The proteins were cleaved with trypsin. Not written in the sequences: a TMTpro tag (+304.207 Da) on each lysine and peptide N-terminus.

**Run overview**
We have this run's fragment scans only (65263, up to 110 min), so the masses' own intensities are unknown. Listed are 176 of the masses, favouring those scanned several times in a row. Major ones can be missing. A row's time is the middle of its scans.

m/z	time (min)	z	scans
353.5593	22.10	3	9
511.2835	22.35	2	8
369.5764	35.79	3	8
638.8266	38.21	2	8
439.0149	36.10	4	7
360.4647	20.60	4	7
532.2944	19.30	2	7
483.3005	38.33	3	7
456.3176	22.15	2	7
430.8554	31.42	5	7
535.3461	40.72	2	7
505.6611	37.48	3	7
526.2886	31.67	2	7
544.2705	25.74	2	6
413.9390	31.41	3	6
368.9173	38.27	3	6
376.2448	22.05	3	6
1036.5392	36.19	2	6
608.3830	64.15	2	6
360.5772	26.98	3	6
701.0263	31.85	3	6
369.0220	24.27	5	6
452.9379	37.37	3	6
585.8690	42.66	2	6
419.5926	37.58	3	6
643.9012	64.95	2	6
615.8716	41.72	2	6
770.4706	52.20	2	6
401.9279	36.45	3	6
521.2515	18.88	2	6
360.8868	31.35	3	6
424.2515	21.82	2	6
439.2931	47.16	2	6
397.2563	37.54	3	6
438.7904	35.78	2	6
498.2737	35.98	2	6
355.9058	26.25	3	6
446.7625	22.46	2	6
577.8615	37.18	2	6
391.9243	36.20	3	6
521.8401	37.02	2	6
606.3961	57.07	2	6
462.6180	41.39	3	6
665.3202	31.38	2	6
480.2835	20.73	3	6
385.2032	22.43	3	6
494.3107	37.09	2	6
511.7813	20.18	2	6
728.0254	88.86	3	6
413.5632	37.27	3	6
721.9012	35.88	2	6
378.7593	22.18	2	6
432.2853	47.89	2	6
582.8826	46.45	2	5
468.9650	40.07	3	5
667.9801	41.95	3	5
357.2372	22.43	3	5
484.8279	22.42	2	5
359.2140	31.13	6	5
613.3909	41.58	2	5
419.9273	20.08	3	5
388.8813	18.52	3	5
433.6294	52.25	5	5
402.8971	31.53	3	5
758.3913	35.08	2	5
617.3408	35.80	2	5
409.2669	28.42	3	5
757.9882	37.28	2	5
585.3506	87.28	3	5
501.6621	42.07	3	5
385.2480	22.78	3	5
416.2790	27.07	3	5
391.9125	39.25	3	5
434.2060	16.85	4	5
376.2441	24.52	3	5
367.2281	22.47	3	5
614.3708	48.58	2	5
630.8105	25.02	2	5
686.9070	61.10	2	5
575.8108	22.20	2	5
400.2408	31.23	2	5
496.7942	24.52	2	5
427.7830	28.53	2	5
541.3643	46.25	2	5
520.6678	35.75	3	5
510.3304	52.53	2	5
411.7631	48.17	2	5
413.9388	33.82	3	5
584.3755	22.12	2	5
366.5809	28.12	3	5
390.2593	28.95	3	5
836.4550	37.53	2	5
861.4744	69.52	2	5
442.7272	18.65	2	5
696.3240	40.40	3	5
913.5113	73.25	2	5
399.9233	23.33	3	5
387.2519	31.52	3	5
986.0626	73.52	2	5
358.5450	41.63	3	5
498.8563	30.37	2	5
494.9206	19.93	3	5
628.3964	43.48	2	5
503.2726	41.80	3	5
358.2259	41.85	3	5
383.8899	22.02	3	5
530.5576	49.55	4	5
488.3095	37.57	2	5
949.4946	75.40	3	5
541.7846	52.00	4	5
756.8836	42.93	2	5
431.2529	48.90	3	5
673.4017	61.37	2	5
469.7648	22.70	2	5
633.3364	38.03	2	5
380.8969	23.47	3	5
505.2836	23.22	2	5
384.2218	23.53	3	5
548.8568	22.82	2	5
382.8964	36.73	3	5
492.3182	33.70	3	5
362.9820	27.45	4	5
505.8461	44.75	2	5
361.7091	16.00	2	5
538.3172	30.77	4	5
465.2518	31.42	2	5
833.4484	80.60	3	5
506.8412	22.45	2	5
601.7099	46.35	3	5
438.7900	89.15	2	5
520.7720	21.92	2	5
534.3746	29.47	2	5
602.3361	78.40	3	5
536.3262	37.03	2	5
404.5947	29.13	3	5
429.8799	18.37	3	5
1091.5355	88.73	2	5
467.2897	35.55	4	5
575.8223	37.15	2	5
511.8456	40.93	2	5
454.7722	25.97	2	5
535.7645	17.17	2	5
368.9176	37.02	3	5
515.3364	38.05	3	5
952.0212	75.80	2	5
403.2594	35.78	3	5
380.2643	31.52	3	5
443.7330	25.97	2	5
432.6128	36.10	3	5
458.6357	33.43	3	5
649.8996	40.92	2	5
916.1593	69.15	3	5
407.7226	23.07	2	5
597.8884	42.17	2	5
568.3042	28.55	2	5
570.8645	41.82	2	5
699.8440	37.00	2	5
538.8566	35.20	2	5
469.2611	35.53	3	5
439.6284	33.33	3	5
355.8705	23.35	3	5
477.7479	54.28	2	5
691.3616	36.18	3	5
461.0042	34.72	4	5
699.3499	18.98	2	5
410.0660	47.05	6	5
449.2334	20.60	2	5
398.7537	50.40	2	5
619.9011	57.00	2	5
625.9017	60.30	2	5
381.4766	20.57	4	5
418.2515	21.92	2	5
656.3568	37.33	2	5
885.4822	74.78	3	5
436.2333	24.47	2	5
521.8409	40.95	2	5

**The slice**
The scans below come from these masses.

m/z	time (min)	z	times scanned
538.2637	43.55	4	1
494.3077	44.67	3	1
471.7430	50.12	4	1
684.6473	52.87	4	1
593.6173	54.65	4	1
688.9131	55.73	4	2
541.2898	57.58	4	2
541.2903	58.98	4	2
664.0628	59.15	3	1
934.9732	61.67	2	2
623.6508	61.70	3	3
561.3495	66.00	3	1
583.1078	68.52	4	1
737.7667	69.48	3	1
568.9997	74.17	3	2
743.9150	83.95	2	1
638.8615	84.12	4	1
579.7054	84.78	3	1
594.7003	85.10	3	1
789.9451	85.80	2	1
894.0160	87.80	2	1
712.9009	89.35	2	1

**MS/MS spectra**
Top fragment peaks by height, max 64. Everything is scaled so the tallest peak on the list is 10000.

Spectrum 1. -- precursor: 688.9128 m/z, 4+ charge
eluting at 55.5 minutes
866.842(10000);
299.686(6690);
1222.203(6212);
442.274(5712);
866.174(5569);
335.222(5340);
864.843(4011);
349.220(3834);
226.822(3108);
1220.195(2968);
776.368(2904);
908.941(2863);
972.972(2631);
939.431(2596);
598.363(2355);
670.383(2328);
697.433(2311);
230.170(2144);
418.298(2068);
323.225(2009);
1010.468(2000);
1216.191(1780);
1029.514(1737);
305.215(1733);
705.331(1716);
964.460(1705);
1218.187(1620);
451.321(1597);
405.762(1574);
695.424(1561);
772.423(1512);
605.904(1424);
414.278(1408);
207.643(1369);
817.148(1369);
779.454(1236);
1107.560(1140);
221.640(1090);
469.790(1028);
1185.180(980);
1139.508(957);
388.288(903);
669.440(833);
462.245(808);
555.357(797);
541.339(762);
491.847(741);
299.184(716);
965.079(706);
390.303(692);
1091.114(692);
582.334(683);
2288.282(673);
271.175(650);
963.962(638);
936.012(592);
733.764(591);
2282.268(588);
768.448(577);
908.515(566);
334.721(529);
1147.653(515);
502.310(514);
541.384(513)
Ion assignments: none made
Leading candidate: no confident match

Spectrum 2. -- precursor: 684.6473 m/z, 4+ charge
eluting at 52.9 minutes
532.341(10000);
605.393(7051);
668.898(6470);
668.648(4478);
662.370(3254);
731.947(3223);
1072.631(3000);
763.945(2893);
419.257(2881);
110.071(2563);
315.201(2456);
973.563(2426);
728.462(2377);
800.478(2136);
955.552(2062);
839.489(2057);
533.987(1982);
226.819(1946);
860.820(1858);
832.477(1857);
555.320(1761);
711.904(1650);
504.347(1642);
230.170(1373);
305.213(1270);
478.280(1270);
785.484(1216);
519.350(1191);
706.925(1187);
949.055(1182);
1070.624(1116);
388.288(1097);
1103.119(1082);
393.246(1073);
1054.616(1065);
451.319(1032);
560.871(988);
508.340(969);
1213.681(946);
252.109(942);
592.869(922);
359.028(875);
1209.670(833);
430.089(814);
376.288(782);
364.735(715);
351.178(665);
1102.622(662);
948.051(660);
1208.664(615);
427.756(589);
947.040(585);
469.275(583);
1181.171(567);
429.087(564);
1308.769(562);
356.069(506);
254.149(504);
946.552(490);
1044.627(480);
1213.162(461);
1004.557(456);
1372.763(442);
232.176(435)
Ion assignments: 451.32 (y1) | 508.34 (y2) | 605.39 (y3) | 519.35 (y4(2+)) | 592.87 (y5(2+)) | 706.93 (y7(2+)) | 763.95 (y8(2+)) | 832.48 (y9(2+)) | 555.32 (y9(3+)) | 1004.56 (y13(2+)) | 1102.62 (y15(2+)) | 419.26 (b1) | 532.34 (b2) | 728.46 (b4) | 785.48 (b5) | 973.56 (b7) | 1072.63 (b8) | 662.37 (b10(2+)) | 711.90 (b11(2+)) | 560.87 (y5-CH4SO(2+)) | 731.95 (y8-CH4SO(2+)) | 800.48 (y9-CH4SO(2+)) | 1070.62 (y15-CH4SO(2+)) | 955.55 (b7-H2O) | 1054.62 (b8-H2O) | 504.35 (a2) | 668.65 (parent-CH4SO(4+)) | 252.11 (int(HN)) | 254.15 (int(PVG)) | 351.18 (int(VHN)) | 110.07 (immonium H) | 305.21 (whole tag) | 668.90 (parent-CH4SO(4+)+i) | 1103.12 (y15(2+)+i)
Leading candidate: NIPVGSTVHNVEM[+15.9949]KPGK - almost certain

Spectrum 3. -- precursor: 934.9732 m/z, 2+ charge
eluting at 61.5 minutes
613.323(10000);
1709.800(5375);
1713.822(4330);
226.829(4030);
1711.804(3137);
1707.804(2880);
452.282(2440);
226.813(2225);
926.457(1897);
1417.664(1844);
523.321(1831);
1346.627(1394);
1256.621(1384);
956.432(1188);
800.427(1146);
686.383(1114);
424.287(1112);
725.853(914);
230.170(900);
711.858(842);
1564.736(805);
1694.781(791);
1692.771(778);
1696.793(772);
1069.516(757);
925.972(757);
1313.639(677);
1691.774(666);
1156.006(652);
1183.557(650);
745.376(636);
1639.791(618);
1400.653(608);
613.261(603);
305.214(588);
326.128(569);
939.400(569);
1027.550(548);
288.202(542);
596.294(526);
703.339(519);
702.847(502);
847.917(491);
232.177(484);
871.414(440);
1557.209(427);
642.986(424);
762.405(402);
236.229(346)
Ion assignments: 288.20 (y2) | 613.32 (y5) | 956.43 (y8) | 1069.52 (y9) | 1183.56 (y10) | 1346.63 (y11) | 1417.66 (y12) | 452.28 (b1) | 523.32 (b2) | 686.38 (b3) | 800.43 (b4) | 1027.55 (b6) | 1256.62 (b8) | 1313.64 (b9) | 725.85 (b10(2+)) | 847.92 (b12(2+)) | 596.29 (y5-NH3) | 939.40 (y8-NH3) | 424.29 (a1) | 925.97 (parent-H2O(2+)) | 926.46 (parent-NH3(2+)) | 326.13 (int(GHM)) | 305.21 (whole tag)
Leading candidate: FAYNINNN[+0.9840]GHMLR - almost certain

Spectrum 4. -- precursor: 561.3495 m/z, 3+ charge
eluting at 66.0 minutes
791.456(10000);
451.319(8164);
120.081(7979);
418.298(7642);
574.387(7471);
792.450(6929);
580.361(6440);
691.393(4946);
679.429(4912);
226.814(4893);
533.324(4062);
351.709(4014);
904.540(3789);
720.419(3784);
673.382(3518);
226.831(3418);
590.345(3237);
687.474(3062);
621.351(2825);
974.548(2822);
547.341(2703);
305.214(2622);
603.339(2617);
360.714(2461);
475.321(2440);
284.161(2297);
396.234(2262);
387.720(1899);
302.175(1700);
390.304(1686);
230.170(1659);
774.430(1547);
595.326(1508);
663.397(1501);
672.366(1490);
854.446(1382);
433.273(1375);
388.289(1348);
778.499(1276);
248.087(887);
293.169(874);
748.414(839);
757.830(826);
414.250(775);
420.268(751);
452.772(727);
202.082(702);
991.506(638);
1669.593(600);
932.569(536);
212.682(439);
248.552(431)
Ion assignments: 451.32 (y1) | 580.36 (y2) | 679.43 (y3) | 778.50 (y4) | 433.27 (b1) | 621.35 (b3) | 720.42 (b4) | 791.46 (b5) | 904.54 (b6) | 603.34 (b3-H2O) | 774.43 (b5-NH3) | 305.21 (whole tag)
Leading candidate: QSTVALVVEK - almost certain

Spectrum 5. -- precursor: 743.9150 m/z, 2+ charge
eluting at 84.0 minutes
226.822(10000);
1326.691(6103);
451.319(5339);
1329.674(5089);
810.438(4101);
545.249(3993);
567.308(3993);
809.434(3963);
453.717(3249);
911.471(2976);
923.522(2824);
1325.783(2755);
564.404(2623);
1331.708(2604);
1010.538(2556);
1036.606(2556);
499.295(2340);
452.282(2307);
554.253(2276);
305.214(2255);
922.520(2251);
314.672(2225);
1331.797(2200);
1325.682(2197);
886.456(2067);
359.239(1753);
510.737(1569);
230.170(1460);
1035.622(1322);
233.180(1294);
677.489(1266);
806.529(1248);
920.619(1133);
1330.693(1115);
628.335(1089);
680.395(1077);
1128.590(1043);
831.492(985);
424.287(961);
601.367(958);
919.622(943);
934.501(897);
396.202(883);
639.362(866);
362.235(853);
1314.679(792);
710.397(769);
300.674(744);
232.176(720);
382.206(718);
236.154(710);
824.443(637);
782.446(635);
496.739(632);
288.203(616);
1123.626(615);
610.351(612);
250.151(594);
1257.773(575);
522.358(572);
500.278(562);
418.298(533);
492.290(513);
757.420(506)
Ion assignments: 288.20 (y2) | 359.24 (y3) | 601.37 (y5) | 934.50 (y8) | 452.28 (b1) | 610.35 (b3) | 757.42 (b4) | 886.46 (b5) | 1128.59 (b7) | 424.29 (a1) | 305.21 (whole tag)
Leading candidate: FTGFELEALR - highly likely
Likely also present: FDIEIIK, 2+, precursor 743.46. Ions: 451.32 (y1) | 564.40 (y2) | 567.31 (b2) | 677.49 (y3) | 680.40 (b3) | 806.53 (y4) | 809.43 (b4) | 922.52 (b5)

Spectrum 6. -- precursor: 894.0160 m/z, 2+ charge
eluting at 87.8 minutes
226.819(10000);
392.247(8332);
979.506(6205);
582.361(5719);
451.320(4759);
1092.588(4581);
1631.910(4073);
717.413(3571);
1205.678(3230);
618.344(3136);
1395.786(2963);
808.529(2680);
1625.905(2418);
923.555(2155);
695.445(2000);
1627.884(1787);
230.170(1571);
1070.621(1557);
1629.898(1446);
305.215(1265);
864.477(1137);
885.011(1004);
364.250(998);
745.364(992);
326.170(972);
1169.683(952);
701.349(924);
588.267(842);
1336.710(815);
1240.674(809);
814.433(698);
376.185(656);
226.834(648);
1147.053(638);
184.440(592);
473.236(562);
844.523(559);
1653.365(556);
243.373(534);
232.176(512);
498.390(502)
Ion assignments: 451.32 (y1) | 582.36 (y2) | 695.45 (y3) | 808.53 (y4) | 923.56 (y5) | 1070.62 (y6) | 1169.68 (y7) | 1395.79 (y9) | 392.25 (b1) | 618.34 (b3) | 717.41 (b4) | 864.48 (b5) | 979.51 (b6) | 1092.59 (b7) | 1205.68 (b8) | 1336.71 (b9) | 364.25 (a1) | 885.01 (parent-H2O(2+)) | 326.17 (int(PEV)) | 376.19 (int(EVF)) | 473.24 (int(PEVF)) | 588.27 (int(PEVFN[+0.9840])) | 701.35 (int(PEVFN[+0.9840]L)) | 305.22 (whole tag)
Leading candidate: SPEVFN[+0.9840]LIMK - almost certain

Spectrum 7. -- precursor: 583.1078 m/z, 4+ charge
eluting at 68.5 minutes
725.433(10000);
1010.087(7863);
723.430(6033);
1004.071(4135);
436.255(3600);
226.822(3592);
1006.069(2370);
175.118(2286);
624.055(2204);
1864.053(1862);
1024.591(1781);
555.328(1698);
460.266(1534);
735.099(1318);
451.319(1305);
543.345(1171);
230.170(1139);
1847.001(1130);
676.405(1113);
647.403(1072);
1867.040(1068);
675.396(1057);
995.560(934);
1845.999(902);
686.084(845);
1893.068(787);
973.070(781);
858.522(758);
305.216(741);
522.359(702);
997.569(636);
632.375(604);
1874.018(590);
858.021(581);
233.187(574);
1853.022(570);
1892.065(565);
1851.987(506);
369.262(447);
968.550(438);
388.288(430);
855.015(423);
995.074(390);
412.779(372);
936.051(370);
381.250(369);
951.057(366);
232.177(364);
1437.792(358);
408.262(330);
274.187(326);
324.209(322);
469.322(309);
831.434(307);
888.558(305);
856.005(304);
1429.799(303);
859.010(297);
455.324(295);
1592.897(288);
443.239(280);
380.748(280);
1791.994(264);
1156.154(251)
Ion assignments: 175.12 (y1) | 274.19 (y2) | 460.27 (y3) | 831.43 (y6) | 632.38 (y7(2+)) | 1592.90 (y10) | 369.26 (b1(2+)) | 412.78 (b2(2+)) | 469.32 (b3(2+)) | 543.35 (b6(3+)) | 624.06 (b8(3+)) | 686.08 (b9(3+)) | 443.24 (y3-NH3) | 305.22 (whole tag)
Leading candidate: KSIEKELEWVR - highly likely

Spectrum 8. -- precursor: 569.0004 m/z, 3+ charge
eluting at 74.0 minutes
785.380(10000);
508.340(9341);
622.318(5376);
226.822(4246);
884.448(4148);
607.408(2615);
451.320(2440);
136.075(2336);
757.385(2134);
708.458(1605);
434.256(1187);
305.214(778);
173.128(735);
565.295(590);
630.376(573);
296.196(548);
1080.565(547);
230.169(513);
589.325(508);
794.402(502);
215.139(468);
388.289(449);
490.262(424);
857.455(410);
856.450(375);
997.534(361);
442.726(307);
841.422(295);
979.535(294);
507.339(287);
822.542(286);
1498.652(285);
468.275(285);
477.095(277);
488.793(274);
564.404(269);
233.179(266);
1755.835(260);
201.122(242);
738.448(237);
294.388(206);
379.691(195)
Ion assignments: 451.32 (y1) | 508.34 (y2) | 607.41 (y3) | 708.46 (y4) | 434.26 (b1) | 565.30 (b2) | 622.32 (b3) | 785.38 (b4) | 884.45 (b5) | 997.53 (b6) | 1080.57 (b7-H2O) | 757.39 (a4) | 856.45 (a5) | 173.13 (int(TV-CO)) | 201.12 (int(TV)) | 215.14 (int(LT)) | 136.08 (immonium Y) | 305.21 (whole tag) | 857.46 (a5+i)
Leading candidate: EMGYVLTVGK - almost certain

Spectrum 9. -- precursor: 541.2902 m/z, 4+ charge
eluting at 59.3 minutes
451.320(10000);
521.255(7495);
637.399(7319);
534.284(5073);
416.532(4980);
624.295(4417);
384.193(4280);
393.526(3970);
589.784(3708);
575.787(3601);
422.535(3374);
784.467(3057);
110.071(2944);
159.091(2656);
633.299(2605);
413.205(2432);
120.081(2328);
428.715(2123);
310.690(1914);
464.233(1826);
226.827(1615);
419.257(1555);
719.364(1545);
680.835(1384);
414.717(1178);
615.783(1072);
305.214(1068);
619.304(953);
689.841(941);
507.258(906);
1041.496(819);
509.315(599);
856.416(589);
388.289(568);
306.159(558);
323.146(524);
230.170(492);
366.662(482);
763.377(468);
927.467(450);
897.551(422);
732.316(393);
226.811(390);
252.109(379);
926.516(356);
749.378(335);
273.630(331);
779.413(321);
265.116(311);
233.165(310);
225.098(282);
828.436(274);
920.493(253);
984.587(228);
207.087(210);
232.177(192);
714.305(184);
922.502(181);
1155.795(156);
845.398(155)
Ion assignments: 451.32 (y1) | 637.40 (y2) | 784.47 (y3) | 897.55 (y4) | 984.59 (y5) | 779.41 (y11(2+)) | 419.26 (b1) | 534.28 (b2) | 719.36 (b5) | 856.42 (b6) | 428.72 (b6(2+)) | 927.47 (b7) | 464.23 (b7(2+)) | 1041.50 (b8) | 521.26 (b8(2+)) | 589.78 (b9(2+)) | 393.53 (b9(3+)) | 633.30 (b10(2+)) | 422.54 (b10(3+)) | 689.84 (b11(2+)) | 763.38 (b12(2+)) | 310.69 (y2-NH3(2+)) | 624.30 (b10-H2O(2+)) | 680.84 (b11-H2O(2+)) | 207.09 (int(HS-H2O)) | 225.10 (int(HS)) | 252.11 (int(NH)) | 323.15 (int(HAN)) | 110.07 (immonium H) | 120.08 (immonium F) | 159.09 (immonium W) | 305.21 (whole tag)
Leading candidate: NN[+0.9840]AGGHANHSLFWK - highly likely

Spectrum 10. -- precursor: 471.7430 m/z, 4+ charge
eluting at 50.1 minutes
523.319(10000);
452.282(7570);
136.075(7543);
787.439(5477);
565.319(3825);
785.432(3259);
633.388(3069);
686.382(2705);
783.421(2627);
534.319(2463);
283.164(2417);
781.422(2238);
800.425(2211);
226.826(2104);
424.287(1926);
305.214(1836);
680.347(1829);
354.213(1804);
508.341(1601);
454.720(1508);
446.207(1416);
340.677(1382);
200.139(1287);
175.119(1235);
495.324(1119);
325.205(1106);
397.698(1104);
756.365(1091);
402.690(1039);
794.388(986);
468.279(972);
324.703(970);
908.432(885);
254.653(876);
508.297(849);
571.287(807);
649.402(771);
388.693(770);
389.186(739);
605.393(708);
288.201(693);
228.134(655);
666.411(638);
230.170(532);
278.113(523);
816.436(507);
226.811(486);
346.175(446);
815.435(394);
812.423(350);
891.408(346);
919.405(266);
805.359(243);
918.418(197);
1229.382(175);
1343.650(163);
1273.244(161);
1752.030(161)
Compared with scan 3, the neutral mass is about 15.01 Da heavier. Shared peaks include scan 3's b1, b2, b3, b4 and y2.
Ion assignments: 175.12 (y1) | 288.20 (y2) | 452.28 (b1) | 523.32 (b2) | 686.38 (b3) | 800.43 (b4) | 508.30 (y4-CH4SO) | 565.32 (y5-CH4SO) | 424.29 (a1) | 495.32 (a2) | 136.08 (immonium Y) | 305.21 (whole tag)
Leading candidate: FAYNINNNGHM[+15.9949]LR - almost certain

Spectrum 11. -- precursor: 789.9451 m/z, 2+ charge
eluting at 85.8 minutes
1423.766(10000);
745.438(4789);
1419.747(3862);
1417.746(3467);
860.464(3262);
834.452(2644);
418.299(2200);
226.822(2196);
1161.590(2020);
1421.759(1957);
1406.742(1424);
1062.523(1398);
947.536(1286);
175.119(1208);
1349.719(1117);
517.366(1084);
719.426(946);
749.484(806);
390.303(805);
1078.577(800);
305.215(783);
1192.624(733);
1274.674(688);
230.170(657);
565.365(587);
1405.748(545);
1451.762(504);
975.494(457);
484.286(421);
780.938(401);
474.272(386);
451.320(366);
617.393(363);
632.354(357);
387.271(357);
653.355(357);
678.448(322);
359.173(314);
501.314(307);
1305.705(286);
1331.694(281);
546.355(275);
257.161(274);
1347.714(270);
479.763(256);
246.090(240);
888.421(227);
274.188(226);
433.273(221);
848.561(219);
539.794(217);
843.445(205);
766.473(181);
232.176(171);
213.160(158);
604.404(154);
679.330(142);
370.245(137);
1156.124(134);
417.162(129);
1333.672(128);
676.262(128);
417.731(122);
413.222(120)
Ion assignments: 175.12 (y1) | 274.19 (y2) | 387.27 (y3) | 501.31 (y4) | 632.35 (y5) | 745.44 (y6) | 860.46 (y7) | 975.49 (y8) | 1062.52 (y9) | 1161.59 (y10) | 418.30 (b1) | 517.37 (b2) | 604.40 (b3) | 719.43 (b4) | 834.45 (b5) | 947.54 (b6) | 1078.58 (b7) | 1192.62 (b8) | 1305.71 (b9) | 257.16 (y2-NH3) | 370.25 (y3-NH3) | 484.29 (y4-NH3) | 843.45 (y7-NH3) | 390.30 (a1) | 780.94 (parent-H2O(2+)) | 213.16 (int(LV)) | 246.09 (int(MN)) | 359.17 (int(IMN)) | 417.16 (int(VSDD)) | 305.22 (whole tag)
Leading candidate: LVSDDIMNLVR - almost certain
Likely also present: QLAEDPFNNWVALNK, 3+, precursor 789.77. Ions: 451.32 (y1) | 546.36 (b2) | 565.37 (y2) | 617.39 (b3) | 678.45 (y3) | 749.48 (y4) | 1333.67 (b9)

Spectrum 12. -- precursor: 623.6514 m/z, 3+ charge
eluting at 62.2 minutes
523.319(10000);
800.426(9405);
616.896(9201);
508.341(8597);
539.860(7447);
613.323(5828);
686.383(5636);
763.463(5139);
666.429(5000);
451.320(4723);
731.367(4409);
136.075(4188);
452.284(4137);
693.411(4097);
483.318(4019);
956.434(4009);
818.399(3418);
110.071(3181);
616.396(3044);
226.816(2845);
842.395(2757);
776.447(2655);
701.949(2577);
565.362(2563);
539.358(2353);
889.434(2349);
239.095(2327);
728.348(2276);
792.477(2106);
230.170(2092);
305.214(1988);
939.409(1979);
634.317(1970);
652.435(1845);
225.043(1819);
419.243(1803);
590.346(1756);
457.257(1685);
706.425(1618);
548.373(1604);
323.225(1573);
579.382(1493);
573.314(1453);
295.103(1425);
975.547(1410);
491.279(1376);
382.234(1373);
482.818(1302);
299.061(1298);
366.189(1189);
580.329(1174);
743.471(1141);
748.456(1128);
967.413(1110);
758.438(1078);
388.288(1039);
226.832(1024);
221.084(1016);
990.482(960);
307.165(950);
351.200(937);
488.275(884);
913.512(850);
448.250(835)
The same neutral mass as scan 3, in a different charge state. Recurring here: that scan's b1, b2, b3, b4, y5 and y8.
Ion assignments: 419.24 (y3) | 613.32 (y5) | 307.17 (y5(2+)) | 728.35 (y6) | 842.40 (y7) | 956.43 (y8) | 452.28 (b1) | 523.32 (b2) | 686.38 (b3) | 800.43 (b4) | 913.51 (b5) | 939.41 (y8-NH3) | 110.07 (immonium H) | 136.08 (immonium Y) | 305.21 (whole tag)
Leading candidate: FAYNINNN[+0.9840]GHMLR - almost certain

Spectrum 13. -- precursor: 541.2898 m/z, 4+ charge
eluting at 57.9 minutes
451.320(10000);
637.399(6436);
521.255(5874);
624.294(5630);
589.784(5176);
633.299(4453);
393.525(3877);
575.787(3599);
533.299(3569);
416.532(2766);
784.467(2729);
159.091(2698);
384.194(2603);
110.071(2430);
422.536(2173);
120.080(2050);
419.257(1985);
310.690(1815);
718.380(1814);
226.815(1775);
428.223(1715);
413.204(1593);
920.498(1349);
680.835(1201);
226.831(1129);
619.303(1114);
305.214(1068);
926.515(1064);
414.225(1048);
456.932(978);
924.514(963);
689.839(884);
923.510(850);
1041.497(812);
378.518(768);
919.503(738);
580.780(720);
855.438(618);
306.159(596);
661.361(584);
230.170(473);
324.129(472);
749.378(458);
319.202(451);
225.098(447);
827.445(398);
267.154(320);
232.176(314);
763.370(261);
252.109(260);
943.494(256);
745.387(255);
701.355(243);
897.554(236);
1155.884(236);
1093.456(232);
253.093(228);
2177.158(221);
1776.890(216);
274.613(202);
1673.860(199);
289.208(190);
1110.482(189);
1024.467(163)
The same precursor as scan 9. A modification may sit on another residue here, which would move the fragments between the two sites. The peaks in common include that scan's b10(2+), b10(3+), b11(2+), b12(2+), y1, y2, y3 and y4.
Ion assignments: 451.32 (y1) | 637.40 (y2) | 319.20 (y2(2+)) | 784.47 (y3) | 897.55 (y4) | 419.26 (b1) | 533.30 (b2) | 661.36 (b4) | 718.38 (b5) | 855.44 (b6) | 428.22 (b6(2+)) | 1041.50 (b8) | 521.26 (b8(2+)) | 589.78 (b9(2+)) | 393.53 (b9(3+)) | 633.30 (b10(2+)) | 422.54 (b10(3+)) | 689.84 (b11(2+)) | 763.37 (b12(2+)) | 310.69 (y2-NH3(2+)) | 701.36 (b5-NH3) | 1024.47 (b8-NH3) | 580.78 (b9-H2O(2+)) | 624.29 (b10-H2O(2+)) | 680.84 (b11-H2O(2+)) | 827.45 (a6) | 225.10 (int(HS)) | 252.11 (int(GGH)) | 253.09 (int(N[+0.9840]H)) | 324.13 (int(HAN[+0.9840])) | 110.07 (immonium H) | 120.08 (immonium F) | 159.09 (immonium W) | 305.21 (whole tag)
Leading candidate: NNAGGHAN[+0.9840]HSLFWK - almost certain

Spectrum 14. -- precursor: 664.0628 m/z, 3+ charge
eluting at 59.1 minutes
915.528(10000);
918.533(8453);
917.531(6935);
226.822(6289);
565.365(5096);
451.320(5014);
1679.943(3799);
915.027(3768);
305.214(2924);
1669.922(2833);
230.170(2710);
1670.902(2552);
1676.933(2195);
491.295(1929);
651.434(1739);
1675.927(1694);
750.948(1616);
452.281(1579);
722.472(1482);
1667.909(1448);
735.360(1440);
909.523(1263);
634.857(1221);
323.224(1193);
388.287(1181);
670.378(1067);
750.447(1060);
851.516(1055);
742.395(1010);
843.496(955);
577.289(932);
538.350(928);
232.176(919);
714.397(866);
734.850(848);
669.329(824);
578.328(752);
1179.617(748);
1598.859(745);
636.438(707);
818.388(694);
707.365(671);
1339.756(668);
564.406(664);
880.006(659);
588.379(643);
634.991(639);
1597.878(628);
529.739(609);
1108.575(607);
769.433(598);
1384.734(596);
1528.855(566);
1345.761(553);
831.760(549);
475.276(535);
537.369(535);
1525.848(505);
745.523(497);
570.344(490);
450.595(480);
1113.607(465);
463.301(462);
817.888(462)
Ion assignments: 451.32 (y1) | 564.41 (y2) | 651.43 (y3) | 722.47 (y4) | 851.52 (y5) | 750.45 (y8(2+)) | 491.30 (b1) | 578.33 (b2) | 707.37 (b3) | 570.34 (b4(2+)) | 634.86 (b5(2+)) | 1339.76 (b6) | 670.38 (b6(2+)) | 463.30 (a1) | 305.21 (whole tag) | 750.95 (y8(2+)+i)
Leading candidate: WSEKEASLK - almost certain

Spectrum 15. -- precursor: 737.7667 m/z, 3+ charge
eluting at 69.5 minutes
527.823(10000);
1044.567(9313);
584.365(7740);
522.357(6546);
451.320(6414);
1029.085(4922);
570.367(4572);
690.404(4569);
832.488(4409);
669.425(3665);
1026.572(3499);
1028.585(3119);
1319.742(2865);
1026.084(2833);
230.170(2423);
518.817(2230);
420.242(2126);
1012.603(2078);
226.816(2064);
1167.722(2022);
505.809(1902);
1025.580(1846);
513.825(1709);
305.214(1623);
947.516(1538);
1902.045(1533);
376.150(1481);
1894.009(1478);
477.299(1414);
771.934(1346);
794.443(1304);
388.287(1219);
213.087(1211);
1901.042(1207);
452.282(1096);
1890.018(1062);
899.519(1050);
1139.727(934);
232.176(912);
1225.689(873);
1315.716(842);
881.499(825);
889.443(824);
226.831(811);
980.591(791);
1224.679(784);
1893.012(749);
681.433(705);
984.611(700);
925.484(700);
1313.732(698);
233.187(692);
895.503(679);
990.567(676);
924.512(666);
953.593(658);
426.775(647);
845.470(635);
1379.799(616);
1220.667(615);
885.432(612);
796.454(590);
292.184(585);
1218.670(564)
Ion assignments: 451.32 (y1) | 522.36 (y2) | 669.43 (y3) | 832.49 (y4) | 947.52 (y5) | 1044.57 (y6) | 420.24 (b1) | 426.78 (b2(2+)) | 953.59 (b3) | 477.30 (b3(2+)) | 527.82 (b4(2+)) | 1167.72 (b5) | 584.37 (b5(2+)) | 1379.80 (b7) | 690.40 (b7(2+)) | 771.93 (b8(2+)) | 845.47 (b9(2+)) | 518.82 (b4-H2O(2+)) | 1139.73 (a5) | 213.09 (int(PD)) | 376.15 (int(PDY)) | 305.21 (whole tag)
Leading candidate: DKTTIPDYFAK - almost certain

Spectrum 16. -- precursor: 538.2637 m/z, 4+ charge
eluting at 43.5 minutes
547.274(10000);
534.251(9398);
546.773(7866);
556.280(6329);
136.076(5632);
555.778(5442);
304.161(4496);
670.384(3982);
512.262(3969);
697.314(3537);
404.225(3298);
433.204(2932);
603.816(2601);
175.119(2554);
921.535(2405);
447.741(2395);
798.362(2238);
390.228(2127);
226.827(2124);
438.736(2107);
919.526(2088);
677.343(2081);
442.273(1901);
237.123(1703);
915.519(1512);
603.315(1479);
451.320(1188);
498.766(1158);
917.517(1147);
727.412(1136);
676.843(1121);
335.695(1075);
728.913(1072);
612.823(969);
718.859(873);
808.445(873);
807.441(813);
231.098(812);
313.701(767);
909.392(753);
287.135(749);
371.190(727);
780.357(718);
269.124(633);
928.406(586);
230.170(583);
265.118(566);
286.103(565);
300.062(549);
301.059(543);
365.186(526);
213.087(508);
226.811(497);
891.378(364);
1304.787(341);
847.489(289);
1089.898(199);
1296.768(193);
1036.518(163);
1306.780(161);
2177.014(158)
Ion assignments: 175.12 (y1) | 304.16 (y2) | 433.20 (y3) | 534.25 (y4) | 697.31 (y5) | 798.36 (y6) | 442.27 (b1) | 670.38 (b3) | 335.70 (b3(2+)) | 807.44 (b4) | 404.23 (b4(2+)) | 447.74 (b5(2+)) | 512.26 (b6(2+)) | 555.78 (b7(2+)) | 676.84 (b9(2+)) | 287.14 (y2-NH3) | 780.36 (y6-H2O) | 909.39 (y7-H2O) | 438.74 (b5-H2O(2+)) | 546.77 (b7-H2O(2+)) | 603.32 (b8-H2O(2+)) | 213.09 (int(ET-H2O)) | 231.10 (int(ET)) | 237.12 (int(TY-CO)) | 265.12 (int(TY)) | 136.08 (immonium Y) | 547.27 (b7-H2O(2+)+i) | 556.28 (b7(2+)+i)
Leading candidate: HLDHSESLETYTEER - almost certain

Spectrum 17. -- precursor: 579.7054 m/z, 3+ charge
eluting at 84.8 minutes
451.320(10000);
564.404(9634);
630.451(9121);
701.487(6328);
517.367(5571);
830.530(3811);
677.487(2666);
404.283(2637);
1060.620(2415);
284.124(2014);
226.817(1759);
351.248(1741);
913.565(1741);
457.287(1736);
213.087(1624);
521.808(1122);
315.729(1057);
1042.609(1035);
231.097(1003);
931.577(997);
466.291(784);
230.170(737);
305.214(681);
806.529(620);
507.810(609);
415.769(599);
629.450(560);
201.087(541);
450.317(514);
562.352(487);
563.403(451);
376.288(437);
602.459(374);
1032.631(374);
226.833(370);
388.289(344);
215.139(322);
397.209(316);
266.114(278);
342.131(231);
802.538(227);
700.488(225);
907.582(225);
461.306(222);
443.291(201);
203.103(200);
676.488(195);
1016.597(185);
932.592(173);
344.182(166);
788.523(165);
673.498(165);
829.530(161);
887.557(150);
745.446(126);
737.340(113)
Ion assignments: 451.32 (y1) | 564.40 (y2) | 677.49 (y3) | 806.53 (y4) | 907.58 (y5) | 404.28 (b1) | 517.37 (b2) | 630.45 (b3) | 701.49 (b4) | 830.53 (b5) | 931.58 (b6) | 1060.62 (b7) | 788.52 (y4-H2O) | 913.57 (b6-H2O) | 1042.61 (b7-H2O) | 376.29 (a1) | 602.46 (a3) | 673.50 (a4) | 802.54 (a5) | 1032.63 (a7) | 201.09 (int(AE)) | 203.10 (int(ET-CO)) | 213.09 (int(ET-H2O)) | 231.10 (int(ET)) | 344.18 (int(TEI)) | 305.21 (whole tag)
Leading candidate: VILAETEILK - almost certain

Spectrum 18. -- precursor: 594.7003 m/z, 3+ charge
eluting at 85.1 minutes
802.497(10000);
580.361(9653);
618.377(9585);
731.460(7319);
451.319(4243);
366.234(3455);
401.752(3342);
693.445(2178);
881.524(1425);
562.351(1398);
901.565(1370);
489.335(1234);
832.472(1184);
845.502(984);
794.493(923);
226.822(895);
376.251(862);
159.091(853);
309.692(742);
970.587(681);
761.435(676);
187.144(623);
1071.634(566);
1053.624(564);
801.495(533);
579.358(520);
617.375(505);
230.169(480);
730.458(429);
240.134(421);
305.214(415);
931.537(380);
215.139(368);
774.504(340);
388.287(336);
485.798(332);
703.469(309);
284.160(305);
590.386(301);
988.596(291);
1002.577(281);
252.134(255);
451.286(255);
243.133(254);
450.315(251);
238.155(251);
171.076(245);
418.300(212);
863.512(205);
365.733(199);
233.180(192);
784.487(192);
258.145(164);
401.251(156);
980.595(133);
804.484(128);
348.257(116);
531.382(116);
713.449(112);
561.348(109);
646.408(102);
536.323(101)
Ion assignments: 451.32 (y1) | 580.36 (y2) | 693.45 (y3) | 794.49 (y4) | 881.52 (y5) | 980.60 (y6) | 376.25 (b1) | 489.34 (b2) | 618.38 (b3) | 731.46 (b4) | 802.50 (b5) | 901.57 (b6) | 988.60 (b7) | 562.35 (y2-H2O) | 863.51 (y5-H2O) | 713.45 (b4-H2O) | 784.49 (b5-H2O) | 970.59 (b7-H2O) | 1071.63 (b8-H2O) | 348.26 (a1) | 590.39 (a3) | 703.47 (a4) | 774.50 (a5) | 187.14 (int(TI-CO)) | 215.14 (int(TI)) | 240.13 (int(AVS-H2O)) | 243.13 (int(LE)) | 258.15 (int(AVS)) | 305.21 (whole tag)
Leading candidate: ALELAVSTIEK - almost certain

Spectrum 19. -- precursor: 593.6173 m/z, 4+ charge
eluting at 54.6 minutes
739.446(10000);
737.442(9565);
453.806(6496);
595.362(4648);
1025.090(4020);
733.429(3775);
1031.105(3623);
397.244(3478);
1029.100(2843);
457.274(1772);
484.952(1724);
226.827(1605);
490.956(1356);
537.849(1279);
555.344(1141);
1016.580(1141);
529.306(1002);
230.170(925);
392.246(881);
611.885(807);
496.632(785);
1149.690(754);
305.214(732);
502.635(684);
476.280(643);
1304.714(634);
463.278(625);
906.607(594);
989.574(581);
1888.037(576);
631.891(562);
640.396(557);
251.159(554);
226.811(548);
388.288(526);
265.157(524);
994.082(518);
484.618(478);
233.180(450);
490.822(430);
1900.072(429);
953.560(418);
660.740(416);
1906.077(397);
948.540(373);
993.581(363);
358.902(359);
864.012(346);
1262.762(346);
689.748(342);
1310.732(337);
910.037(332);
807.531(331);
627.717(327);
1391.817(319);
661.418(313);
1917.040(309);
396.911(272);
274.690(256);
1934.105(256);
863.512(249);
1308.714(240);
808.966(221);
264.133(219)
Ion assignments: 807.53 (y4) | 906.61 (y5) | 453.81 (y5(2+)) | 1149.69 (y8) | 631.89 (y9(2+)) | 1391.82 (y10) | 627.72 (y12(3+)) | 660.74 (y13(3+)) | 392.25 (b1) | 490.82 (b4(2+)) | 555.34 (b5(2+)) | 611.89 (b6(2+)) | 640.40 (b7(2+)) | 733.43 (b9(2+)) | 305.21 (whole tag)
Leading candidate: SVGKEIGADVTVKR - almost certain

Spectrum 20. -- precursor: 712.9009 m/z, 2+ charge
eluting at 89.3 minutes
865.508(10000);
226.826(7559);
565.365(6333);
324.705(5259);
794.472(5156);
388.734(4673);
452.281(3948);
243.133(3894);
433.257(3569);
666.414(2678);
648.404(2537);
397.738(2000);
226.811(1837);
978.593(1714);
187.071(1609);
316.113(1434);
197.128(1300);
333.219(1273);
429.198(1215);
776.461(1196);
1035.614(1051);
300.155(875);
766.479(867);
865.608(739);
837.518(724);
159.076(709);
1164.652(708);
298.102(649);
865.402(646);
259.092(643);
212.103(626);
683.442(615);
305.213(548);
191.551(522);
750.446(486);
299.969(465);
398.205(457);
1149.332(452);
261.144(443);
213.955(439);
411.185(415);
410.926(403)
Ion assignments: 261.14 (y2) | 452.28 (b1) | 565.37 (b2) | 666.41 (b3) | 794.47 (b4) | 865.51 (b5) | 978.59 (b6) | 1035.61 (b7) | 1164.65 (b8) | 243.13 (y2-H2O) | 429.20 (y4-H2O) | 648.40 (b3-H2O) | 776.46 (b4-H2O) | 766.48 (a4) | 837.52 (a5) | 159.08 (int(GE-CO)) | 187.07 (int(GE)) | 259.09 (int(EE)) | 298.10 (int(GEE-H2O)) | 300.16 (int(LGE)) | 316.11 (int(GEE)) | 305.21 (whole tag)
Leading candidate: FLTQALGEEI - almost certain

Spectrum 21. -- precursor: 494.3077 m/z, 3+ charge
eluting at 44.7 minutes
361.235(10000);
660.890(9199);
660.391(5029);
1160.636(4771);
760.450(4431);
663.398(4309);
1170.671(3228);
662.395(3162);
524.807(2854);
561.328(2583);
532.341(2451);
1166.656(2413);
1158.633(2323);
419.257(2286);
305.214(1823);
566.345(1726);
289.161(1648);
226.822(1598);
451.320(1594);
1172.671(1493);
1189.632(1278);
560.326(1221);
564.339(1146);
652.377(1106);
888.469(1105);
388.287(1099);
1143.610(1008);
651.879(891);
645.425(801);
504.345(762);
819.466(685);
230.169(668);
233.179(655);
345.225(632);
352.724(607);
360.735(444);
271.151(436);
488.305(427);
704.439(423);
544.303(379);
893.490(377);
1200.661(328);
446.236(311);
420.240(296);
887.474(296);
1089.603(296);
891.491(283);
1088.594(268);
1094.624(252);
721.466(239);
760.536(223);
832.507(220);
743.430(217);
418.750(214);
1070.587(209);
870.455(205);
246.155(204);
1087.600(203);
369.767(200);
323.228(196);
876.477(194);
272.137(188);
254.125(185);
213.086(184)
Ion assignments: 451.32 (y1) | 721.47 (y3) | 361.24 (y3(2+)) | 418.75 (y4(2+)) | 419.26 (b1) | 532.34 (b2) | 645.43 (b3) | 760.45 (b4) | 704.44 (y3-NH3) | 352.72 (y3-NH3(2+)) | 819.47 (y4-NH3) | 743.43 (b4-NH3) | 504.35 (a2) | 488.31 (parent-H2O(3+)) | 305.21 (whole tag)
Leading candidate: NLIDNRK - highly likely

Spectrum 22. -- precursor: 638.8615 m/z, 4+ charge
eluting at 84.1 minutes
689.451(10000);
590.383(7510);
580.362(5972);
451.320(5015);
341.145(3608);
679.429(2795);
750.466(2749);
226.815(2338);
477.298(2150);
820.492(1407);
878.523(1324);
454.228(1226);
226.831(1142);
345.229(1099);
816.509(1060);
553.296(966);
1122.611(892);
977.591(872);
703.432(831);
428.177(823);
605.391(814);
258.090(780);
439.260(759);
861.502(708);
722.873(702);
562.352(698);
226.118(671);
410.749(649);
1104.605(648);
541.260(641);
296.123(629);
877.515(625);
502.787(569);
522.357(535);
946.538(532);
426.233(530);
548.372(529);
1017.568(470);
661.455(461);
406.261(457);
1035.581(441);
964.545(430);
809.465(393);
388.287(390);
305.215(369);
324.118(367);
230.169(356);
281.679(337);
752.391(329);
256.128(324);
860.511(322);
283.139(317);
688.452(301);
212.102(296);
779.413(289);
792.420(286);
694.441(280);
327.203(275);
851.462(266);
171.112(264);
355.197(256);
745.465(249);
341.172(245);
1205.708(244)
Ion assignments: 451.32 (y1) | 580.36 (y2) | 679.43 (y3) | 750.47 (y4) | 878.52 (y5) | 977.59 (y6) | 1205.71 (y8) | 406.26 (b1) | 477.30 (b2) | 590.38 (b3) | 689.45 (b4) | 820.49 (b5) | 877.52 (b6) | 964.55 (b7) | 1035.58 (b8) | 1122.61 (b9) | 562.35 (y2-H2O) | 281.68 (y2-H2O(2+)) | 860.51 (y5-H2O) | 861.50 (y5-NH3) | 946.54 (b7-H2O) | 1017.57 (b8-H2O) | 1104.61 (b9-H2O) | 661.46 (a4) | 171.11 (int(AV)) | 226.12 (int(PQ)) | 256.13 (int(ASP)) | 341.15 (int(PQD)) | 428.18 (int(SPQD)) | 454.23 (int(PQDL)) | 553.30 (int(PQDLV)) | 305.22 (whole tag)
Leading candidate: TALVMGSASPQDLVQAVEK - almost certain

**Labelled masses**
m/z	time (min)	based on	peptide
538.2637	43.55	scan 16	HLDHSESLETYTEER
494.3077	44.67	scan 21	NLIDNRK
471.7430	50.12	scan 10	FAYNINNNGHM[+15.9949]LR
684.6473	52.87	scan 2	NIPVGSTVHNVEM[+15.9949]KPGK
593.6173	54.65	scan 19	SVGKEIGADVTVKR
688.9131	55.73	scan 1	not assigned
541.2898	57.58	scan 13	NNAGGHAN[+0.9840]HSLFWK
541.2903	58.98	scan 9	NN[+0.9840]AGGHANHSLFWK
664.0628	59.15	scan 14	WSEKEASLK
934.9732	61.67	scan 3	FAYNINNN[+0.9840]GHMLR
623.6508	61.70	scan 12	FAYNINNN[+0.9840]GHMLR
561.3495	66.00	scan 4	QSTVALVVEK
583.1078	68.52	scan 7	KSIEKELEWVR
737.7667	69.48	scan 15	DKTTIPDYFAK
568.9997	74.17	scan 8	EMGYVLTVGK
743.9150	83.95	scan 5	FTGFELEALR
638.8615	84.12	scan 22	TALVMGSASPQDLVQAVEK
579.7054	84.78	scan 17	VILAETEILK
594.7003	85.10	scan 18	ALELAVSTIEK
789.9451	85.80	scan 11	LVSDDIMNLVR
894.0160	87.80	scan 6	SPEVFN[+0.9840]LIMK
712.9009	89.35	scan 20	FLTQALGEEI